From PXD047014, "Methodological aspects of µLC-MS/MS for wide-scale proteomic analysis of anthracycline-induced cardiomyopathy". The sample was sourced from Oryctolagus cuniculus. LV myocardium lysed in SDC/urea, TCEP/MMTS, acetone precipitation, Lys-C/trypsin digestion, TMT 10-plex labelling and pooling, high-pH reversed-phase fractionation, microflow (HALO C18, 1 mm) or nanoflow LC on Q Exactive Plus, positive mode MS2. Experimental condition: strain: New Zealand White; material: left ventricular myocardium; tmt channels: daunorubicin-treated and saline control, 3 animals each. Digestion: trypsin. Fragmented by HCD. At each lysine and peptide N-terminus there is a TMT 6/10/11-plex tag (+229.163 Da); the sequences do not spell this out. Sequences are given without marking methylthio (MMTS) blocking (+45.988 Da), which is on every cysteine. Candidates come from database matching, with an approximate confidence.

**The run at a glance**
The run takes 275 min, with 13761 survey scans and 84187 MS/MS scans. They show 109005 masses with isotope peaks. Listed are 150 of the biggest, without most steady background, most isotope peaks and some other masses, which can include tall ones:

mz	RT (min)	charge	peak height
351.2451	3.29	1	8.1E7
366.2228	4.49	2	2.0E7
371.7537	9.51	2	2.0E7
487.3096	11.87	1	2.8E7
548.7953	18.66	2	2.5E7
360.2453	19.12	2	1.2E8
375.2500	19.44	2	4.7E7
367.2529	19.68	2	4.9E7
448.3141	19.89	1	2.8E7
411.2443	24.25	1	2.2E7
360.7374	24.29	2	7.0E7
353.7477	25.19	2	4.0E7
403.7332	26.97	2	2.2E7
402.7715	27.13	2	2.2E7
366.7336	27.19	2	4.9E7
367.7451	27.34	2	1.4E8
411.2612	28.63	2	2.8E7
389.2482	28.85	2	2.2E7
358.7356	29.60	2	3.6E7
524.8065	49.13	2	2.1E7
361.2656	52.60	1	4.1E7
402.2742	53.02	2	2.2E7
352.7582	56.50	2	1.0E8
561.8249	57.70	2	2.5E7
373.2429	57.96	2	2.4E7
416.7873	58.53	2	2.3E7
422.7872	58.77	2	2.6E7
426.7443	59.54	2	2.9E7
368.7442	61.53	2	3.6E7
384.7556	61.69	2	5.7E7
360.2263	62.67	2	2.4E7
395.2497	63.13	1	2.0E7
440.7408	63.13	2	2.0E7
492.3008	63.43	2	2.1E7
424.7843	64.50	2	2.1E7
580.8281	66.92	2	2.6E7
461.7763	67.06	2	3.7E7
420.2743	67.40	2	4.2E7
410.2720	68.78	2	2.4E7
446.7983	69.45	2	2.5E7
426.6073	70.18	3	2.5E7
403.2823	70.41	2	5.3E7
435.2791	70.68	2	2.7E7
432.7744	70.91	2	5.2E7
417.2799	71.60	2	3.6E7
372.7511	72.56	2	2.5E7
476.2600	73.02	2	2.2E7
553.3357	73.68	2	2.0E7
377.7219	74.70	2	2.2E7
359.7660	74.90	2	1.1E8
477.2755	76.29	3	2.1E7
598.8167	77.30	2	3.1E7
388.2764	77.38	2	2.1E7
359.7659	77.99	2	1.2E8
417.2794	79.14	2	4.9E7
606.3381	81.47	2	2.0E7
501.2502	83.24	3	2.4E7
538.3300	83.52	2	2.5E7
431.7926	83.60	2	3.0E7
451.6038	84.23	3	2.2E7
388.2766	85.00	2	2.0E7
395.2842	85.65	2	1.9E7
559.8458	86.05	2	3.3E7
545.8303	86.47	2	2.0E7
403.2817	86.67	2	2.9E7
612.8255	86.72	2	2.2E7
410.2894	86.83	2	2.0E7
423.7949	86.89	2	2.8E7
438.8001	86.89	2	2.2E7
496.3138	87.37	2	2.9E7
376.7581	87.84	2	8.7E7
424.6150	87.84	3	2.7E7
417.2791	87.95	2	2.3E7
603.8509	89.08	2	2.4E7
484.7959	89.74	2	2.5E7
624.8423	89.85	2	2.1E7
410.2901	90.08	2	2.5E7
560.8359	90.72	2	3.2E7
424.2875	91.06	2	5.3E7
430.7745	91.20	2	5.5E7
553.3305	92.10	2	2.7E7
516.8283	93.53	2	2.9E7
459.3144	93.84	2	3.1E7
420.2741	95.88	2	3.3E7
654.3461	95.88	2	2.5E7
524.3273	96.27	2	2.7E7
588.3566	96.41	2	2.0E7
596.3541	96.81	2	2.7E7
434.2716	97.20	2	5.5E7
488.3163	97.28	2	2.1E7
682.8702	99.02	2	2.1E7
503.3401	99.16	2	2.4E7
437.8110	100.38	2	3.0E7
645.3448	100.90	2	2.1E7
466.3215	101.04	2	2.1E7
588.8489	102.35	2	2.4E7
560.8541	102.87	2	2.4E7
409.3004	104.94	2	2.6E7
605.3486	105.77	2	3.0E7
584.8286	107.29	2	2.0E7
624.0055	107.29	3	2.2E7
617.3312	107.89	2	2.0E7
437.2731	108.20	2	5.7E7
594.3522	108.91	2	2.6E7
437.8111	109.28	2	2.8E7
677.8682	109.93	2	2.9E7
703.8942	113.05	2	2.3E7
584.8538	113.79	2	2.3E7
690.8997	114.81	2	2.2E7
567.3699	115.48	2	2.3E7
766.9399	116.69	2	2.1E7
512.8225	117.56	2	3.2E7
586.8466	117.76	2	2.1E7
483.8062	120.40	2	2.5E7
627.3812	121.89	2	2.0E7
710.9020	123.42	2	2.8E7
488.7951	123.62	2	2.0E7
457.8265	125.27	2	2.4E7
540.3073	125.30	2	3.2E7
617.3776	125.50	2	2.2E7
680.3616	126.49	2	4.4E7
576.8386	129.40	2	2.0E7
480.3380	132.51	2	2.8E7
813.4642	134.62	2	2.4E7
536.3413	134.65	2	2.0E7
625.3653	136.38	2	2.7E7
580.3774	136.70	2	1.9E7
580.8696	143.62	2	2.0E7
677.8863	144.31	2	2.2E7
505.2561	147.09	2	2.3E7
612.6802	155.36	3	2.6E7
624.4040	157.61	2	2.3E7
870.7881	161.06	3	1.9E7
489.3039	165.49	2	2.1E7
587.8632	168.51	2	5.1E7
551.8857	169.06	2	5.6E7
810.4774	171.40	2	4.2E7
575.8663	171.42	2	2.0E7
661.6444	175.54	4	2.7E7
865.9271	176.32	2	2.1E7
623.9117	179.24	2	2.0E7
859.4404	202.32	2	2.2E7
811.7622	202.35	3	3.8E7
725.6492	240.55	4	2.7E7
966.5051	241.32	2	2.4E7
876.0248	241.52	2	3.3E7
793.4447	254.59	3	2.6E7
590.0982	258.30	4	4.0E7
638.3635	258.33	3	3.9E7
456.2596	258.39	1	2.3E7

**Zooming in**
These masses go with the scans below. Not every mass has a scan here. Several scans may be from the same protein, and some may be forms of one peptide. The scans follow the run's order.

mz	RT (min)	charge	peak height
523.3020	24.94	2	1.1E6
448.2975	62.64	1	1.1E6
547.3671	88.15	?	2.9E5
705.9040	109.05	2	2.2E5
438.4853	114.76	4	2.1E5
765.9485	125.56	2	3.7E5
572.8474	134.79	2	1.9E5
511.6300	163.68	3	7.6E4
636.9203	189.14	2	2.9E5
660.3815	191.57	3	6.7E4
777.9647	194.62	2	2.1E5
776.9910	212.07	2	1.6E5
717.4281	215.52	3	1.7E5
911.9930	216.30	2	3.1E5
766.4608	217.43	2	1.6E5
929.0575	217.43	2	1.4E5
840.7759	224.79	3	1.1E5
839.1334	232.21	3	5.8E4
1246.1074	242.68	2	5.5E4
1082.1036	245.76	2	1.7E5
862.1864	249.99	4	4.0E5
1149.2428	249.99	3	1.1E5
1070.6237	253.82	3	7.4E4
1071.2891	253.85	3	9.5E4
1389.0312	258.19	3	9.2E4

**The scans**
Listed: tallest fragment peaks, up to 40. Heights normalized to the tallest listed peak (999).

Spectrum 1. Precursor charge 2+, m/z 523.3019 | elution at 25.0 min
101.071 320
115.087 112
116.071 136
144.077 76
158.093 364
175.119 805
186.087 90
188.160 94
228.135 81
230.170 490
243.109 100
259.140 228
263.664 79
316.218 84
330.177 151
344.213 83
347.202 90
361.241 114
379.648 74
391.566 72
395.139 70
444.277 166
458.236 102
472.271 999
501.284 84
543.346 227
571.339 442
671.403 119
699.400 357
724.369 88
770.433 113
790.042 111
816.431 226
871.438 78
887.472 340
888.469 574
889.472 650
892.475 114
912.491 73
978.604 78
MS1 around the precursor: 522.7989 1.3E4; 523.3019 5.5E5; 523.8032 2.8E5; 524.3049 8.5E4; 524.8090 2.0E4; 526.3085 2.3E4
What each peak is: 175.119 y1 +R | 347.202 y3 +AT | 344.213 b2 +GG | 472.271 b3 +Q | 571.339 b4 +V | 699.400 b5 +Q | 770.433 b6 +A | 158.093 y1-NH3 | 259.140 y2-NH3 | 330.177 y3-NH3 | 458.236 y4-NH3 | 316.218 a2 | 444.277 a3 | 543.346 a4 | 671.403 a5 | 186.087 int(GQ) | 228.135 int(QV) | 101.071 immonium Q | 230.170 tag ion
Candidate peptides:
* GGQVQATR | almost certain, 99%
Source protein: mRNA(cytosine(6666)) deaminase (APOBEC2, G1U7Q3)

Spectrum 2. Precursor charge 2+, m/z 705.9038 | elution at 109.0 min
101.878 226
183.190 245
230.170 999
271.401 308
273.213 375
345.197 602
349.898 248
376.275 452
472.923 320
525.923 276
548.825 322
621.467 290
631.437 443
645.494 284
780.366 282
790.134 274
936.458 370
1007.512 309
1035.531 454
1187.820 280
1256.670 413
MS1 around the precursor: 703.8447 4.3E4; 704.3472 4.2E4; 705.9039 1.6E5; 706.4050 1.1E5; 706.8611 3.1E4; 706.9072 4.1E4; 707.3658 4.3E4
What each peak is: 376.275 y1 +K | 631.437 y4 +GVV | 345.197 b1 +D | 780.366 b5 | 936.458 b7 +GV | 1035.531 b8 +V | 230.170 tag ion
Candidate peptides:
* DYSGQGVVK | more likely than not, 70%
* none of these | less likely, 30%
Source protein: WD repeat-containing protein 1 (WDR1, G1SHS7), if the peptide is right

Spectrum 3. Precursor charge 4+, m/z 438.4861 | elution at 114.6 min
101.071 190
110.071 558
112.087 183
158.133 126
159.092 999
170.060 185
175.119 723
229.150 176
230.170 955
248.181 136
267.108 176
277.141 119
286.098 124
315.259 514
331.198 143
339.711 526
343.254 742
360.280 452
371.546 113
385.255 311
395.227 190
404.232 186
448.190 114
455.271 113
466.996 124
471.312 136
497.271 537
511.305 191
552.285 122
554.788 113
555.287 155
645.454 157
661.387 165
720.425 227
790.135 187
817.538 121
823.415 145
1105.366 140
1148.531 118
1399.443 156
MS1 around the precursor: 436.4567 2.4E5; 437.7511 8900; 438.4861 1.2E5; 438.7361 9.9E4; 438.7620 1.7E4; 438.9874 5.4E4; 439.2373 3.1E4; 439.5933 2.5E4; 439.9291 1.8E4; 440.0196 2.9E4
What each peak is: 175.119 y1 +R | 385.255 y3 +PL | 339.711 y5++ +HR | 404.232 y6++ +E | 497.271 y7++ +W | 554.788 y8++ +D | 343.254 b1 +I | 471.312 b2 +Q | 661.387 y5-NH3 | 331.198 y5-NH3++ | 395.227 y6-H2O++ | 511.305 b3-NH3 | 315.259 a1 | 267.108 int(EH) | 101.071 immonium Q | 110.071 immonium H | 112.087 immonium R-NH3 | 159.092 immonium W | 230.170 tag ion | 555.287 y8++ 13C
Candidate peptides:
* IQGDDWEHRPLR | almost certain, 99%
Source protein: BAG cochaperone 3 (BAG3, G1T1S7)

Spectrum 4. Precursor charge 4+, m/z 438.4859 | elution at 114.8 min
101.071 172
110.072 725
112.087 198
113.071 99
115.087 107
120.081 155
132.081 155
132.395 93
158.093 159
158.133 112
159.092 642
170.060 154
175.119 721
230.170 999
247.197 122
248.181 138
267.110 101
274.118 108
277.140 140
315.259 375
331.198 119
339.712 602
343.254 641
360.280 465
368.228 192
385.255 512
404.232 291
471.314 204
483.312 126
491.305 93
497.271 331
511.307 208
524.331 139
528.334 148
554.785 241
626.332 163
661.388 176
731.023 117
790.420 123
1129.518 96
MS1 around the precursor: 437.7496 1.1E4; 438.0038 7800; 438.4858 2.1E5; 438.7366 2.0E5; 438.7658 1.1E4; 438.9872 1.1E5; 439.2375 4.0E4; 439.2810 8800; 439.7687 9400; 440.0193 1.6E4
The same precursor as scan 3 and at about the same time. Shared peaks include scan 3's b1, b2, y1, y3, y5++, y6++, y7++ and y8++.
What each peak is: 175.119 y1 +R | 385.255 y3 +PL | 339.712 y5++ +HR | 404.232 y6++ +E | 497.271 y7++ +W | 554.785 y8++ +D | 343.254 b1 +I | 471.314 b2 +Q | 528.334 b3 +G | 158.093 y1-NH3 | 368.228 y3-NH3 | 524.331 y4-NH3 | 661.388 y5-NH3 | 331.198 y5-NH3++ | 511.307 b3-NH3 | 626.332 b4-NH3 | 315.259 a1 | 267.110 int(EH) | 101.071 immonium Q | 110.072 immonium H | 112.087 immonium R-NH3 | 159.092 immonium W | 230.170 tag ion
Candidate peptides:
* IQGDDWEHRPLR | almost certain, 99%
Source protein: BAG cochaperone 3 (BAG3, G1T1S7)

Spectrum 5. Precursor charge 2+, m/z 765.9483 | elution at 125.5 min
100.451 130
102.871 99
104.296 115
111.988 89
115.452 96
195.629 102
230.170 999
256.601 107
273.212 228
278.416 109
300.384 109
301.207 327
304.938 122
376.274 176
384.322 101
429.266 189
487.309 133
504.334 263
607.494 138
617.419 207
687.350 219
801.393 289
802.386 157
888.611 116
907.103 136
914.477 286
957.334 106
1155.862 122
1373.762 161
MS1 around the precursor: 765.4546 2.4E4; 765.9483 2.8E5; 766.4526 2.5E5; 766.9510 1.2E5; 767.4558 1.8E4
What each peak is: 376.274 y1 +K | 504.334 y2 +Q | 617.419 y3 +I | 301.207 b1 +A | 429.266 b2 +Q | 687.350 b4 +EE | 801.393 b5 +N | 914.477 b6 +I | 487.309 y2-NH3 | 273.212 a1 | 230.170 tag ion
Candidate peptides:
* AQEENIIQK | almost certain, 99%
Source protein: Dehydrogenase/reductase SDR family member 4 (DHRS4, Q9GKX2)

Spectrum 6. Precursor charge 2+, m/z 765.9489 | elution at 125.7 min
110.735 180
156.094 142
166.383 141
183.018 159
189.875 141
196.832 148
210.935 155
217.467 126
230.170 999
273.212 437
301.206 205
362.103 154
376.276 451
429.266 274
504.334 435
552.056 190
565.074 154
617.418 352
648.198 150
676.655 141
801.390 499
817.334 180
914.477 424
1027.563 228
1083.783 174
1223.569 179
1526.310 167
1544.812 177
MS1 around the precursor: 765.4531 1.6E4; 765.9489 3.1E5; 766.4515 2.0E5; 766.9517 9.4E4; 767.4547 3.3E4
The same precursor as scan 5 and at about the same time. Recurring here: scan 5's b1, b2, b5, b6, y1, y2 and y3.
What each peak is: 376.276 y1 +K | 504.334 y2 +Q | 617.418 y3 +I | 301.206 b1 +A | 429.266 b2 +Q | 801.390 b5 +EEN | 914.477 b6 +I | 1027.563 b7 +I | 273.212 a1 | 230.170 tag ion
Candidate peptides:
* AQEENIIQK | almost certain, 99%
Source protein: Dehydrogenase/reductase SDR family member 4 (DHRS4, Q9GKX2)

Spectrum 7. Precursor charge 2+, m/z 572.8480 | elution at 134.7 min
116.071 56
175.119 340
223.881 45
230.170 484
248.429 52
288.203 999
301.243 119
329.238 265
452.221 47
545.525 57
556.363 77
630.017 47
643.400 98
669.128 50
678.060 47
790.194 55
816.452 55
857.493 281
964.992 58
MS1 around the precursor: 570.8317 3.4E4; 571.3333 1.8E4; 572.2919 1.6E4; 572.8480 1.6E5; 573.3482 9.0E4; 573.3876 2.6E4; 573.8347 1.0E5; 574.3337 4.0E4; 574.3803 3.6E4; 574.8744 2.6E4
What each peak is: 175.119 y1 +R | 288.203 y2 +I | 816.452 y7 | 329.238 b1 +V | 556.363 b3 +IN | 643.400 b4 +S | 857.493 b6 +VD | 301.243 a1 | 230.170 tag ion
Candidate peptides:
* VINSVDIR | almost certain, 98%
Source protein: WD repeat-containing protein 1 (WDR1, G1SHS7)

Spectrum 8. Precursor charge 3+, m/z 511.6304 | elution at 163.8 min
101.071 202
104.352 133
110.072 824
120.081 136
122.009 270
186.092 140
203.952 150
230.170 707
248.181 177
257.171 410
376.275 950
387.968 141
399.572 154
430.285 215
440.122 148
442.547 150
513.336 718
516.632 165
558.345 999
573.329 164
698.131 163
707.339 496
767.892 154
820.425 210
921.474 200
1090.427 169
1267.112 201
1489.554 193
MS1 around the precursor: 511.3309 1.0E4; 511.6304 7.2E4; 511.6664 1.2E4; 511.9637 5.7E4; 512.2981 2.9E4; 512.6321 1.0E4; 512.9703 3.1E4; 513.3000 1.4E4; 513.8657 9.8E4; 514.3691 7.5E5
What each peak is: 376.275 y1 +K | 513.336 y2 +H | 257.171 y2++ | 430.285 b2 +SI | 558.345 b3 +Q | 707.339 b4 +C | 820.425 b5 +L | 921.474 b6 +T | 101.071 immonium Q | 110.072 immonium H | 230.170 tag ion
Candidate peptides:
* SIQCLTVHK | almost certain, 99%
Source protein: WD repeat-containing protein 1 (WDR1, G1SHS7)

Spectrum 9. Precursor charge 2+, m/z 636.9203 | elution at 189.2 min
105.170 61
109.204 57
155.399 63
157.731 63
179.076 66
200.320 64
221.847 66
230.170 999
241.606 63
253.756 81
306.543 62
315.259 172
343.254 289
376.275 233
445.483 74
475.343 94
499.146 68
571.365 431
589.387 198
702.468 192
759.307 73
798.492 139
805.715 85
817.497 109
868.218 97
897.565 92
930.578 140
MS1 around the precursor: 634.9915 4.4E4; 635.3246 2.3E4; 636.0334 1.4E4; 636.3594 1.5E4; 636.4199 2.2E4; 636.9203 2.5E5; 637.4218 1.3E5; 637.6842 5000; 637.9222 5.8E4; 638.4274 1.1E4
What each peak is: 376.275 y1 +K | 475.343 y2 +V | 589.387 y3 +N | 702.468 y4 +I | 817.497 y5 +D | 930.578 y6 +L | 343.254 b1 +I | 571.365 b3 +LD | 798.492 b5 +IN | 897.565 b6 +V | 315.259 a1 | 230.170 tag ion
Candidate peptides:
* ILDINVK | almost certain, 99%
Source protein: Dehydrogenase/reductase SDR family member 4 (DHRS4, Q9GKX2)

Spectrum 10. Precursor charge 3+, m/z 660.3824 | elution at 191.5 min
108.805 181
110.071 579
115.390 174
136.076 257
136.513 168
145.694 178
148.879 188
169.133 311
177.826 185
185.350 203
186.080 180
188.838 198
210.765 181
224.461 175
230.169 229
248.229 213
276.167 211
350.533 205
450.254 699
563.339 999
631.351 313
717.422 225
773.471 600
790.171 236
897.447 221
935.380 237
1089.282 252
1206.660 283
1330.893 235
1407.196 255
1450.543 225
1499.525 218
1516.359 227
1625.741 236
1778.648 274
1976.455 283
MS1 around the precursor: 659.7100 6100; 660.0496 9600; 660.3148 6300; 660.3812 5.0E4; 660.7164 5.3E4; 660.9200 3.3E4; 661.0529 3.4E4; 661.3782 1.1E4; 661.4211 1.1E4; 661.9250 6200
What each peak is: 276.167 y2 +TR | 631.351 y5 +QNI | 897.447 y7 +HE | 1206.660 y10 +PVI | 450.254 b2 +GY | 563.339 b3 +I | 773.471 b5 +PI | 110.071 immonium H | 136.076 immonium Y | 230.169 tag ion
Candidate peptides:
* GYIPIPVIHEQNITR | highly likely, 85%
* none of these | less likely, 15%
Source protein: BAG cochaperone 3 (BAG3, G1T1S7)

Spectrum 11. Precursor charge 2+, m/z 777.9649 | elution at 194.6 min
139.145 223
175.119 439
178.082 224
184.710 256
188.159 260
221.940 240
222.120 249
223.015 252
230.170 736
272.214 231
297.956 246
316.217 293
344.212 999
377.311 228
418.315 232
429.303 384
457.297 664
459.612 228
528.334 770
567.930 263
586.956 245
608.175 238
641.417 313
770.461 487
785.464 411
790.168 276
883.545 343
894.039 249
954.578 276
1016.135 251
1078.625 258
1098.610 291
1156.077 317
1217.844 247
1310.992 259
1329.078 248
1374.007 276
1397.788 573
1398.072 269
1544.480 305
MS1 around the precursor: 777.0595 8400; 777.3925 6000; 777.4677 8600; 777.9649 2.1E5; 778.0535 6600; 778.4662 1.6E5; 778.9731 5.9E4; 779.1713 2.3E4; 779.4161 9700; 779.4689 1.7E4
What each peak is: 175.119 y1 +R | 785.464 y7 | 344.212 b1 +N | 457.297 b2 +L | 528.334 b3 +A | 641.417 b4 +L | 770.461 b5 +E | 883.545 b6 +L | 954.578 b7 +A | 316.217 a1 | 429.303 a2 | 230.170 tag ion
Candidate peptides:
* NLALELAAQNIR | almost certain, 99%
Source protein: Dehydrogenase/reductase SDR family member 4 (DHRS4, Q9GKX2)

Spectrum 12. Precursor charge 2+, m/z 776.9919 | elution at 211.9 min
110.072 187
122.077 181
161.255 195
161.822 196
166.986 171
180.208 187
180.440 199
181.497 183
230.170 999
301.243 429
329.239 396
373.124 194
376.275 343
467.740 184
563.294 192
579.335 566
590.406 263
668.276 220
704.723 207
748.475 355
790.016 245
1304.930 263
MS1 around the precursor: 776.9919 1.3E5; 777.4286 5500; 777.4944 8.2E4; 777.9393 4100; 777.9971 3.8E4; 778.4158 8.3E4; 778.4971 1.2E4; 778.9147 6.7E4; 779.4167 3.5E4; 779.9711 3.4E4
What each peak is: 376.275 y1 +K | 590.406 y3 +TL | 748.475 y5 +GT | 329.239 b1 +V | 579.335 b3 +YS | 301.243 a1 | 230.170 tag ion
Candidate peptides:
* VYSILGTTLK | almost certain, 99%
Source protein: WD repeat-containing protein 1 (WDR1, G1SHS7)

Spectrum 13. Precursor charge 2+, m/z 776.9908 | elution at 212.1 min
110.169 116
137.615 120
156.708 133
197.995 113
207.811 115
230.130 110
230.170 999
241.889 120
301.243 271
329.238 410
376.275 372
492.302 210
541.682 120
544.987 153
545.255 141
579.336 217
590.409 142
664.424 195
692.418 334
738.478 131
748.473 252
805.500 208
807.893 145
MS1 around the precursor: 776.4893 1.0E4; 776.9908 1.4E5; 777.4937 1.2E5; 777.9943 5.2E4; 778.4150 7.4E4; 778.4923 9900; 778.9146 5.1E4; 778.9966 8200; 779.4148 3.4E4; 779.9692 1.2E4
Same precursor as scan 12 and at about the same time. The peaks in common include that scan's b1, b3, y1, y3 and y5.
What each peak is: 376.275 y1 +K | 590.409 y3 +TL | 748.473 y5 +GT | 329.238 b1 +V | 492.302 b2 +Y | 579.336 b3 +S | 692.418 b4 +I | 805.500 b5 +L | 301.243 a1 | 664.424 a4 | 230.170 tag ion
Candidate peptides:
* VYSILGTTLK | almost certain, 99%
Source protein: WD repeat-containing protein 1 (WDR1, G1SHS7)

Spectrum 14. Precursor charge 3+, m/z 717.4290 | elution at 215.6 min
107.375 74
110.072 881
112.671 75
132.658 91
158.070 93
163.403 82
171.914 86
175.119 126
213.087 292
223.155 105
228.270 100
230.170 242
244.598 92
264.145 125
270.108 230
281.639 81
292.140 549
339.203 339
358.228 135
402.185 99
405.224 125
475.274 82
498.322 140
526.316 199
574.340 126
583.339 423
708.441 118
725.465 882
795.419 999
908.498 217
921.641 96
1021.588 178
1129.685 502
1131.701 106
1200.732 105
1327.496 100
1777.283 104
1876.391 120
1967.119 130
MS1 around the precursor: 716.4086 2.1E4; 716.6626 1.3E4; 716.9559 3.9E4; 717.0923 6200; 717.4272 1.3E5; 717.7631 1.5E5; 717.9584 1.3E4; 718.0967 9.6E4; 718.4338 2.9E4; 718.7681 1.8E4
What each peak is: 175.119 y1 +R | 725.465 y6 | 1129.685 y10 | 358.228 b2 +AG | 526.316 b4 +PA | 583.339 b5 +G | 795.419 b7 +PD | 908.498 b8 +L | 1021.588 b9 +L | 708.441 y6-NH3 | 498.322 a4 | 213.087 int(PD) | 270.108 int(GPD) | 292.140 int(PGH) | 339.203 int(PIQ) | 405.224 int(LPGH) | 110.072 immonium H | 230.170 tag ion
Candidate peptides:
* AGPAGPDLLPGHIPIQVIR | highly likely, 90%
Source protein: BAG cochaperone 3 (BAG3, G1T1S7)

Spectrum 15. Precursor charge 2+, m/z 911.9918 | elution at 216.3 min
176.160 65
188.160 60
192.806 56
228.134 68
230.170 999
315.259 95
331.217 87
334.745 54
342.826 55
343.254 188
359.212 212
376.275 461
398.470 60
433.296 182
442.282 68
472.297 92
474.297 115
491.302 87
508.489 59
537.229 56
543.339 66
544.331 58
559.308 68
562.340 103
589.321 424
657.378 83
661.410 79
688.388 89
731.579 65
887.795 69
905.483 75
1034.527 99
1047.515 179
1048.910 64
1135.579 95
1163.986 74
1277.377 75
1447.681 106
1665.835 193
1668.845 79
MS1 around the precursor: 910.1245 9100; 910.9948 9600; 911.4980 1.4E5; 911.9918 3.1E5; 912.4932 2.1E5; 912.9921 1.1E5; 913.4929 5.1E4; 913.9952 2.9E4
What each peak is: 376.275 y1 +K | 491.302 y2 +D | 905.483 y5 +EVW | 1034.527 y6 +E | 1135.579 y7 +T | 343.254 b1 +L | 474.297 b2 +M | 589.321 b3 +D | 688.388 b4 +V | 1047.515 b7 +TEE | 1447.681 b10 +VWD | 315.259 a1 | 230.170 tag ion
Candidate peptides:
* LMDVTEEVWDK | almost certain, 99%
Source protein: Dehydrogenase/reductase SDR family member 4 (DHRS4, Q9GKX2)

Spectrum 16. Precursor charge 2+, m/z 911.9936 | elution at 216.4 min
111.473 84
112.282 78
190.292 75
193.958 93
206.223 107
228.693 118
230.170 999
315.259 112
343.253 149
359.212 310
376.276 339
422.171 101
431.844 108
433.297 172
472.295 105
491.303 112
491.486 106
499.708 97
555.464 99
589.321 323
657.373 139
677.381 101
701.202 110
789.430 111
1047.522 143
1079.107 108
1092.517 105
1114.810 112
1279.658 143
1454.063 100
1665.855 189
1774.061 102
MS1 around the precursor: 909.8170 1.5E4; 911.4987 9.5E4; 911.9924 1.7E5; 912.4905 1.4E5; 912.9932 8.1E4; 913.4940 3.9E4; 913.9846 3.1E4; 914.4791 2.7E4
Same precursor as scan 15 and at about the same time. Recurring here: scan 15's b1, b3, b7, y1 and y2.
What each peak is: 376.276 y1 +K | 491.303 y2 +D | 677.381 y3 +W | 343.253 b1 +L | 589.321 b3 +MD | 789.430 b5 +VT | 1047.522 b7 +EE | 315.259 a1 | 230.170 tag ion
Candidate peptides:
* LMDVTEEVWDK | highly likely, 90%
Source protein: Dehydrogenase/reductase SDR family member 4 (DHRS4, Q9GKX2)

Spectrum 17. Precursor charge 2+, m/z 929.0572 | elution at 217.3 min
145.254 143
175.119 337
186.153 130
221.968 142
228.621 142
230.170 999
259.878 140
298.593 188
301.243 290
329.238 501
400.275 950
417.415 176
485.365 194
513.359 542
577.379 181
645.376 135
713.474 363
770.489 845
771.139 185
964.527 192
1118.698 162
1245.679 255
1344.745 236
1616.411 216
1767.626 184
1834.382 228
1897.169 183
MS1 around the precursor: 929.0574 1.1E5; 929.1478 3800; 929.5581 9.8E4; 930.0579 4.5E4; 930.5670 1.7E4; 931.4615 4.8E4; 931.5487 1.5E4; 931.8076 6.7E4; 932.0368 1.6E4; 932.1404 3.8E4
What each peak is: 175.119 y1 +R | 770.489 y8 | 1245.679 y13 | 1344.745 y14 +V | 329.238 b1 +V | 400.275 b2 +A | 513.359 b3 +I | 713.474 b5 +VT | 301.243 a1 | 485.365 a3 | 230.170 tag ion
Candidate peptides:
* VAIVTASTDGIGLAIAR | highly likely, 90%
Source protein: Dehydrogenase/reductase SDR family member 4 (DHRS4, Q9GKX2)

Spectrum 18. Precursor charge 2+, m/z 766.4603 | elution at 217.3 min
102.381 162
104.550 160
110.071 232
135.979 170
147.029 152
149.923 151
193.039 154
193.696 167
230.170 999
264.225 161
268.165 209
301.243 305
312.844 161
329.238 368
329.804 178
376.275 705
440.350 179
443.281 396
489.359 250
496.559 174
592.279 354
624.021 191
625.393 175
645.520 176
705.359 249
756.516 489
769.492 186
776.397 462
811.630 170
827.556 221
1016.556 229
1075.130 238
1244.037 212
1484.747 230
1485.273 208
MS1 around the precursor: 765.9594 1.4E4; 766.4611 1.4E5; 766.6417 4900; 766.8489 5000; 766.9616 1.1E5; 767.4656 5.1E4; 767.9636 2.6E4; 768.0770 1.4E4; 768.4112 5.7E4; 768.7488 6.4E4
What each peak is: 376.275 y1 +K | 489.359 y2 +I | 756.516 y5 +PGL | 827.556 y6 +A | 329.238 b1 +V | 443.281 b2 +N | 592.279 b3 +C | 705.359 b4 +L | 776.397 b5 +A | 301.243 a1 | 268.165 int(PGL) | 230.170 tag ion
Candidate peptides:
* VNCLAPGLIK | almost certain, 99%
Source protein: Dehydrogenase/reductase SDR family member 4 (DHRS4, Q9GKX2)

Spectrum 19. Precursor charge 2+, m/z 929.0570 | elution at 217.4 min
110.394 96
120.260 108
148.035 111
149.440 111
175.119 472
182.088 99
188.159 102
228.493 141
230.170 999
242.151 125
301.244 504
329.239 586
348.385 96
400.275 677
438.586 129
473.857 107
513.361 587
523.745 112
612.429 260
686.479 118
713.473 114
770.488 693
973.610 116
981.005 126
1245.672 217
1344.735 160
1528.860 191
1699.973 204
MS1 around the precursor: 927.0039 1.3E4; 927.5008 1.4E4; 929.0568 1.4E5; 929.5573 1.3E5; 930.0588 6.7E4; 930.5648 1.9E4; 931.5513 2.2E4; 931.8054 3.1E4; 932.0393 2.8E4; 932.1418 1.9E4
The same precursor as scan 17 and at about the same time. Recurring here: scan 17's b1, b2, b3, b5, y1, y8, y13 and y14.
What each peak is: 175.119 y1 +R | 770.488 y8 | 1245.672 y13 | 1344.735 y14 +V | 1528.860 y16 +AI | 329.239 b1 +V | 400.275 b2 +A | 513.361 b3 +I | 612.429 b4 +V | 713.473 b5 +T | 301.244 a1 | 242.151 int(GLA) | 230.170 tag ion
Candidate peptides:
* VAIVTASTDGIGLAIAR | highly likely, 90%
Source protein: Dehydrogenase/reductase SDR family member 4 (DHRS4, Q9GKX2)

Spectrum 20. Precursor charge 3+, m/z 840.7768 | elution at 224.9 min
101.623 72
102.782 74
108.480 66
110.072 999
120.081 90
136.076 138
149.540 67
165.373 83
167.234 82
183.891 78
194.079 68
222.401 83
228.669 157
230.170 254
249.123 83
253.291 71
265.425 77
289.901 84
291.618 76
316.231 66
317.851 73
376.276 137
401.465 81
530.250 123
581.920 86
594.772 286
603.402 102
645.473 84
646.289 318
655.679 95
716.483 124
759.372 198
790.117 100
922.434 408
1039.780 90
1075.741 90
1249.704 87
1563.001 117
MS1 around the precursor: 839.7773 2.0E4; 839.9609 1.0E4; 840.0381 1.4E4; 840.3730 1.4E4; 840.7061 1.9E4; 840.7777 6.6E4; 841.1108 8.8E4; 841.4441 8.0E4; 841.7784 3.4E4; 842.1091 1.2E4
What each peak is: no ion series assigned
Candidate peptides: not identified

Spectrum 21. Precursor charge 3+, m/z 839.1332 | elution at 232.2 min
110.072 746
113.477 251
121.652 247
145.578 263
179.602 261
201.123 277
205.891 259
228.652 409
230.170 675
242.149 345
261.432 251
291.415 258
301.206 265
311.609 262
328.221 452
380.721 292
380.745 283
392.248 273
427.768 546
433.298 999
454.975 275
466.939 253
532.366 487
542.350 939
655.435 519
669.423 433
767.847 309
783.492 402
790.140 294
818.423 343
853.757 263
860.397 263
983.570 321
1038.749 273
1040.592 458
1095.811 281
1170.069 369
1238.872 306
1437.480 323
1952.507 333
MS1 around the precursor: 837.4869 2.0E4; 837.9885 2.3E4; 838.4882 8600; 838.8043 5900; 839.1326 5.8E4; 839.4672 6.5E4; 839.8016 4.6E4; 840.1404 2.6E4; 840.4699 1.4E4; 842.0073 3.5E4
What each peak is: 433.298 y2 +GK | 532.366 y3 +V | 669.423 y4 +H | 818.423 y5 +C | 301.206 b1 +A | 542.350 b4 +VAA | 655.435 b5 +L | 783.492 b6 +Q | 983.570 b8 +AE | 1040.592 b9 +G | 242.149 int(VAA) | 110.072 immonium H | 230.170 tag ion
Candidate peptides:
* AVAALQAEGLSVTGTVCHVGK | almost certain, 99%
Source protein: Dehydrogenase/reductase SDR family member 4 (DHRS4, Q9GKX2)

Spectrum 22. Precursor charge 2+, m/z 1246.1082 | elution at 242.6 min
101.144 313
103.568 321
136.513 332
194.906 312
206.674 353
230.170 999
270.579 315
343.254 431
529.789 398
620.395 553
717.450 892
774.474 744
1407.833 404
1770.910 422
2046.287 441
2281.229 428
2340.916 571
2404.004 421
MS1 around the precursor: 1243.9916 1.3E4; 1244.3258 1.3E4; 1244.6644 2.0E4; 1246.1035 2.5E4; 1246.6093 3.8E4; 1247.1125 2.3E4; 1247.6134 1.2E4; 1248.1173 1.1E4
What each peak is: 620.395 y3 +PFK | 717.450 y4 +P | 774.474 y5 +G | 343.254 b1 +L | 230.170 tag ion
Candidate peptides:
* LATGSDDNCAAFFEGPPFK | about even, 60%
* none of these | about even, 40%
Source protein: WD repeat-containing protein 1 (WDR1, G1SHS7), if the peptide is right

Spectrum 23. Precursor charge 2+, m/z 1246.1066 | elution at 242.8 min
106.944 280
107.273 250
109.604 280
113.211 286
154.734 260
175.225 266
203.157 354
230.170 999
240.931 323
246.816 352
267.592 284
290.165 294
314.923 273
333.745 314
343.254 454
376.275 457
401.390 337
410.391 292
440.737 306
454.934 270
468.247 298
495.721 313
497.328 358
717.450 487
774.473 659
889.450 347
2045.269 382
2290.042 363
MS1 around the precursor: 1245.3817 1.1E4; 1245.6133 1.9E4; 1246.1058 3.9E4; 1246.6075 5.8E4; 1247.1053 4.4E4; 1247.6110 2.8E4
What each peak is: 376.275 y1 +K | 717.450 y4 +PPF | 774.473 y5 +G | 343.254 b1 +L | 889.450 b7 | 497.328 b3-H2O | 230.170 tag ion
Candidate peptides:
* LATGSDDNCAAFFEGPPFK | highly likely, 90%
Source protein: WD repeat-containing protein 1 (WDR1, G1SHS7)

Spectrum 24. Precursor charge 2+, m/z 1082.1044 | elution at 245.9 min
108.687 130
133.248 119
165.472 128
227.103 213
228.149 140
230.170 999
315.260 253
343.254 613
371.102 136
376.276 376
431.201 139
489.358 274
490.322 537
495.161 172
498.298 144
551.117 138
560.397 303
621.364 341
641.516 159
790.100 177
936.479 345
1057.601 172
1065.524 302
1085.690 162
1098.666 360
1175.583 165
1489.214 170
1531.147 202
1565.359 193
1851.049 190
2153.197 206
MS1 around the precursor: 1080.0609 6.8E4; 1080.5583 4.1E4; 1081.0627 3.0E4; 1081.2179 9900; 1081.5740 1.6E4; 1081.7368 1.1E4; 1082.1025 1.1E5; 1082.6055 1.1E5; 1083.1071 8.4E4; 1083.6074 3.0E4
What each peak is: 376.276 y1 +K | 489.358 y2 +L | 560.397 y3 +A | 1098.666 y8 | 343.254 b1 +L | 490.322 b2 +F | 621.364 b3 +M | 936.479 b5 +WE | 1065.524 b6 +E | 315.260 a1 | 227.103 int(EP) | 230.170 tag ion
Candidate peptides:
* LFMWEEPEIQAALK | almost certain, 99%
Source protein: mRNA(cytosine(6666)) deaminase (APOBEC2, G1U7Q3)

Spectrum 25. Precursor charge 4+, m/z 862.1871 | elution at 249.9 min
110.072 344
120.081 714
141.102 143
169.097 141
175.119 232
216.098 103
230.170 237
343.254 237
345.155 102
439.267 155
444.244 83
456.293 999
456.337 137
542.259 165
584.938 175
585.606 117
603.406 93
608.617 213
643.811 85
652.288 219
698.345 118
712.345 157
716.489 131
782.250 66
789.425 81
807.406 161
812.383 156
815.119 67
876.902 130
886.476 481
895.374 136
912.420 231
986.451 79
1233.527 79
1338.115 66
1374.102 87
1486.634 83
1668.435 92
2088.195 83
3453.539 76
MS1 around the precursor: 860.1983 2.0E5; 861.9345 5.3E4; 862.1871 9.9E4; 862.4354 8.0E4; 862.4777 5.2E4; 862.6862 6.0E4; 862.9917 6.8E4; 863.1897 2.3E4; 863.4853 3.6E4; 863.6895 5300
What each peak is: 175.119 y1 +R | 456.293 y4 +PAL | 789.425 y7 +AFD | 886.476 y8 +P | 807.406 b5 | 643.811 b10++ | 712.345 b11++ +H | 812.383 b13++ +AE | 876.902 b14++ +E | 584.938 b14+++ | 912.420 b15++ +A | 608.617 b15+++ | 439.267 y4-NH3 | 141.102 int(PA-CO) | 169.097 int(PA) | 216.098 int(NT) | 110.072 immonium H | 120.081 immonium F | 230.170 tag ion
Candidate peptides:
* GYLEDEHAAAHAEEAFFNTILPAFDPALR via the M+1 peak | highly likely, 90%
Source protein: mRNA(cytosine(6666)) deaminase (APOBEC2, G1U7Q3)

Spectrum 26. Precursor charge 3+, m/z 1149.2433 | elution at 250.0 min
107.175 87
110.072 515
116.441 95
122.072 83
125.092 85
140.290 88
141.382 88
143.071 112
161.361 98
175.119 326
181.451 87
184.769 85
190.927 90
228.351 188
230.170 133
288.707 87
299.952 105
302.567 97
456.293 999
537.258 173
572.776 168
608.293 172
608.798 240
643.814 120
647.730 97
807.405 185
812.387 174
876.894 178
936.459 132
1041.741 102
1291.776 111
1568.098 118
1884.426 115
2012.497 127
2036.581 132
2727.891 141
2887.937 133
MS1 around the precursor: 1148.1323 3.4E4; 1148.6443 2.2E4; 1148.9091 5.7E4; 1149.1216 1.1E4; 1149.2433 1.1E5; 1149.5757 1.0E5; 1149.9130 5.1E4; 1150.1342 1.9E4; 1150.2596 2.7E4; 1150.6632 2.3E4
What each peak is: 175.119 y1 +R | 456.293 y4 +PAL | 807.405 b5 | 936.459 b6 +E | 537.258 b7++ +H | 572.776 b8++ +A | 608.293 b9++ +A | 643.814 b10++ +A | 812.387 b13++ +HAE | 876.894 b14++ +E | 110.072 immonium H | 230.170 tag ion | 608.798 b9++ 13C
Candidate peptides:
* GYLEDEHAAAHAEEAFFNTILPAFDPALR via the M+1 peak | highly likely, 90%
Source protein: mRNA(cytosine(6666)) deaminase (APOBEC2, G1U7Q3)

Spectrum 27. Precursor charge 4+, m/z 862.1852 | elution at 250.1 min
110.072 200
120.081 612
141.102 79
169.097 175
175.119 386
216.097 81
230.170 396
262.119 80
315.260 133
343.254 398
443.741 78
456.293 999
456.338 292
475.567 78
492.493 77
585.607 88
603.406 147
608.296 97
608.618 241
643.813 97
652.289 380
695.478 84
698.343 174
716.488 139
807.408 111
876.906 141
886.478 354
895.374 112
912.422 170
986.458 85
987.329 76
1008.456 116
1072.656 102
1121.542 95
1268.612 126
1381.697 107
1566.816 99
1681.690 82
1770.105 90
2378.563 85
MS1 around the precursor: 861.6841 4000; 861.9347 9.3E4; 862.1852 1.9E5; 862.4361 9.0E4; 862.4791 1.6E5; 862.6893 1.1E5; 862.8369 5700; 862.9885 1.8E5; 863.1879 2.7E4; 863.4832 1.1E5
What each peak is: 175.119 y1 +R | 456.293 y4 +PAL | 886.478 y8 | 443.741 y8++ | 807.408 b5 | 608.296 b9++ | 643.813 b10++ +A | 876.906 b14++ | 912.422 b15++ +A | 608.618 b15+++ | 1268.612 b10-H2O | 141.102 int(PA-CO) | 169.097 int(PA) | 216.097 int(NT) | 262.119 int(FN) | 110.072 immonium H | 120.081 immonium F | 230.170 tag ion
Candidate peptides:
* GYLEDEHAAAHAEEAFFNTILPAFDPALR via the M+1 peak | highly likely, 90%
Source protein: mRNA(cytosine(6666)) deaminase (APOBEC2, G1U7Q3)

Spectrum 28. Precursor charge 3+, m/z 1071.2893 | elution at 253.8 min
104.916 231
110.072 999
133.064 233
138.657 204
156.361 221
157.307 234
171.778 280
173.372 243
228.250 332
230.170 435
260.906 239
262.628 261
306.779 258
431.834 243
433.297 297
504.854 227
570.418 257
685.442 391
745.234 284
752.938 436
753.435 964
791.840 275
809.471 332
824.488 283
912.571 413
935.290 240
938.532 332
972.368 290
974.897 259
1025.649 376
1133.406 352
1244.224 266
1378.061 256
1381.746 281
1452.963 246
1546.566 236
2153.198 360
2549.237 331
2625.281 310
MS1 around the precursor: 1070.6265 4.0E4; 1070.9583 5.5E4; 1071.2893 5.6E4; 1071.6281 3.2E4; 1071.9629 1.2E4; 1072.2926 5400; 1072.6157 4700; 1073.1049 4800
What each peak is: 433.297 y2 +GK | 824.488 y5 +PFF | 938.532 y6 +N | 685.442 b5 | 912.571 b7 +LN | 1025.649 b8 +L | 752.938 b13++ | 809.471 b14++ +I | 110.072 immonium H | 230.170 tag ion | 753.435 b13++ 13C
Candidate peptides:
* LVATALNLHGGIDILVSNAAVNPFFGK via the M+2 peak | more likely than not, 65%
* LVATALNLHGGIDILVSN[+0.9840]AAVNPFFGK via the M+1 peak | less likely, 25%
A deamidated peptide is hard to tell from a heavier isotope of the unmodified one.
Source protein: Dehydrogenase/reductase SDR family member 4 (DHRS4, Q9GKX2)

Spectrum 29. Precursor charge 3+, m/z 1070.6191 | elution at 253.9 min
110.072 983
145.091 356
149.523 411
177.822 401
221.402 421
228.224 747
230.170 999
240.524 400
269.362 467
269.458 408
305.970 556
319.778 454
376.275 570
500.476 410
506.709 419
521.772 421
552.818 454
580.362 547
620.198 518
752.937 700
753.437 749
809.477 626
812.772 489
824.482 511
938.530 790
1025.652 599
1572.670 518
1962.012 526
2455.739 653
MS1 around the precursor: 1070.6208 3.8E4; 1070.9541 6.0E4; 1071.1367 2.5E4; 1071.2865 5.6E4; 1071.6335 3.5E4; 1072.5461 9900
What each peak is: 376.275 y1 +K | 580.362 y3 +FG | 824.482 y5 +PF | 938.530 y6 +N | 1025.652 b8 | 752.937 b13++ | 809.477 b14++ +I | 110.072 immonium H | 230.170 tag ion | 753.437 b13++ 13C
Candidate peptides:
* LVATALNLHGGIDILVSNAAVNPFFGK | highly likely, 90%
Source protein: Dehydrogenase/reductase SDR family member 4 (DHRS4, Q9GKX2)

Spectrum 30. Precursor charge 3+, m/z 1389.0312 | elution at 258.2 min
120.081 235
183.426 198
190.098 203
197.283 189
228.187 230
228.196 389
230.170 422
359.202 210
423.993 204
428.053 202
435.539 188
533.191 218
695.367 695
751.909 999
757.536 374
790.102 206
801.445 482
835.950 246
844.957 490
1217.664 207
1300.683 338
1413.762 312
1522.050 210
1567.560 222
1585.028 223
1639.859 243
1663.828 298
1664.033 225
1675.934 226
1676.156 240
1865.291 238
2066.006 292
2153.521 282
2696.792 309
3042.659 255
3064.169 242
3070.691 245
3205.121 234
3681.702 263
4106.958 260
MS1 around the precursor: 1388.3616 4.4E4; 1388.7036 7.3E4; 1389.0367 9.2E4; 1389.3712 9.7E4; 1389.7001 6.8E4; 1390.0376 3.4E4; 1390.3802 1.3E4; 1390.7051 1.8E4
What each peak is: 359.202 y3 +PSR | 1300.683 y14 | 1413.762 y15 +I | 2066.006 y21 | 757.536 b3 +LGK | 695.367 b9++ | 751.909 b10++ +I | 801.445 b11++ +V | 844.957 b12++ +S | 835.950 b12-H2O++ | 120.081 immonium F | 230.170 tag ion
Candidate peptides:
* LGKPEECAGIVSFLCSEDASYITGETVVVAGGAPSR via the M+2 peak | highly likely, 90%
Source protein: Dehydrogenase/reductase SDR family member 4 (DHRS4, Q9GKX2)

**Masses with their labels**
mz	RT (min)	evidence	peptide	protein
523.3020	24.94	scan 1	GGQVQATR	APOBEC2
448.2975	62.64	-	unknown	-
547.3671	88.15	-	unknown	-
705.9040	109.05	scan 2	DYSGQGVVK (uncertain)	WDR1, if the peptide is right
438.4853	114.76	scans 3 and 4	IQGDDWEHRPLR	BAG3
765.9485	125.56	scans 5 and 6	AQEENIIQK	DHRS4
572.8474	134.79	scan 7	VINSVDIR	WDR1
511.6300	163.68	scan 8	SIQCLTVHK	WDR1
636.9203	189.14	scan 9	ILDINVK	DHRS4
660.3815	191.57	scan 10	GYIPIPVIHEQNITR	BAG3
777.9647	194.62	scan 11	NLALELAAQNIR	DHRS4
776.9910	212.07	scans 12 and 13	VYSILGTTLK	WDR1
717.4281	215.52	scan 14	AGPAGPDLLPGHIPIQVIR	BAG3
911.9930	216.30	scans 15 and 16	LMDVTEEVWDK	DHRS4
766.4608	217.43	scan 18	VNCLAPGLIK	DHRS4
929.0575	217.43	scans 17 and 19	VAIVTASTDGIGLAIAR	DHRS4
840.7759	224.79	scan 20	unknown	-
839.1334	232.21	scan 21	AVAALQAEGLSVTGTVCHVGK	DHRS4
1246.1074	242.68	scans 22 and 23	LATGSDDNCAAFFEGPPFK	WDR1
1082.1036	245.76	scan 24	LFMWEEPEIQAALK	APOBEC2
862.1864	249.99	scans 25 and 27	GYLEDEHAAAHAEEAFFNTILPAFDPALR via the M+1 peak	APOBEC2
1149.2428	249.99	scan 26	GYLEDEHAAAHAEEAFFNTILPAFDPALR via the M+1 peak	APOBEC2
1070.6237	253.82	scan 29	LVATALNLHGGIDILVSNAAVNPFFGK	DHRS4
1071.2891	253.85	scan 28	LVATALNLHGGIDILVSNAAVNPFFGK via the M+2 peak (uncertain)	DHRS4
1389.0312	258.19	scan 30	LGKPEECAGIVSFLCSEDASYITGETVVVAGGAPSR via the M+2 peak	DHRS4

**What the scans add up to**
- Scans 1, 24, 25, 26 and 27: 3 peptides of mRNA(cytosine(6666)) deaminase (APOBEC2, G1U7Q3). These scans cover residues 83-119 and 157-170 of its 227 residues.
- Scans 3, 4, 10 and 14: 3 peptides of BAG cochaperone 3 (BAG3, G1T1S7). These scans cover residues 435-449, 481-492 and 556-574 of its 805 residues.
- Scans 5, 6, 9, 11, 15, 16, 17, 18, 19, 21, 28, 29 and 30: 9 peptides of Dehydrogenase/reductase SDR family member 4 (DHRS4, Q9GKX2). These scans cover residues 16-32, 54-74, 81-125, 177-198, 210-218 and 224-259 of its 260 residues.
- Scans 7, 8, 12, 13 and 23: 4 peptides of WD repeat-containing protein 1 (WDR1, G1SHS7). These scans cover residues 132-139, 146-164, 306-314 and 455-464 of its 590 residues. Scans 2 and 22 may belong here too.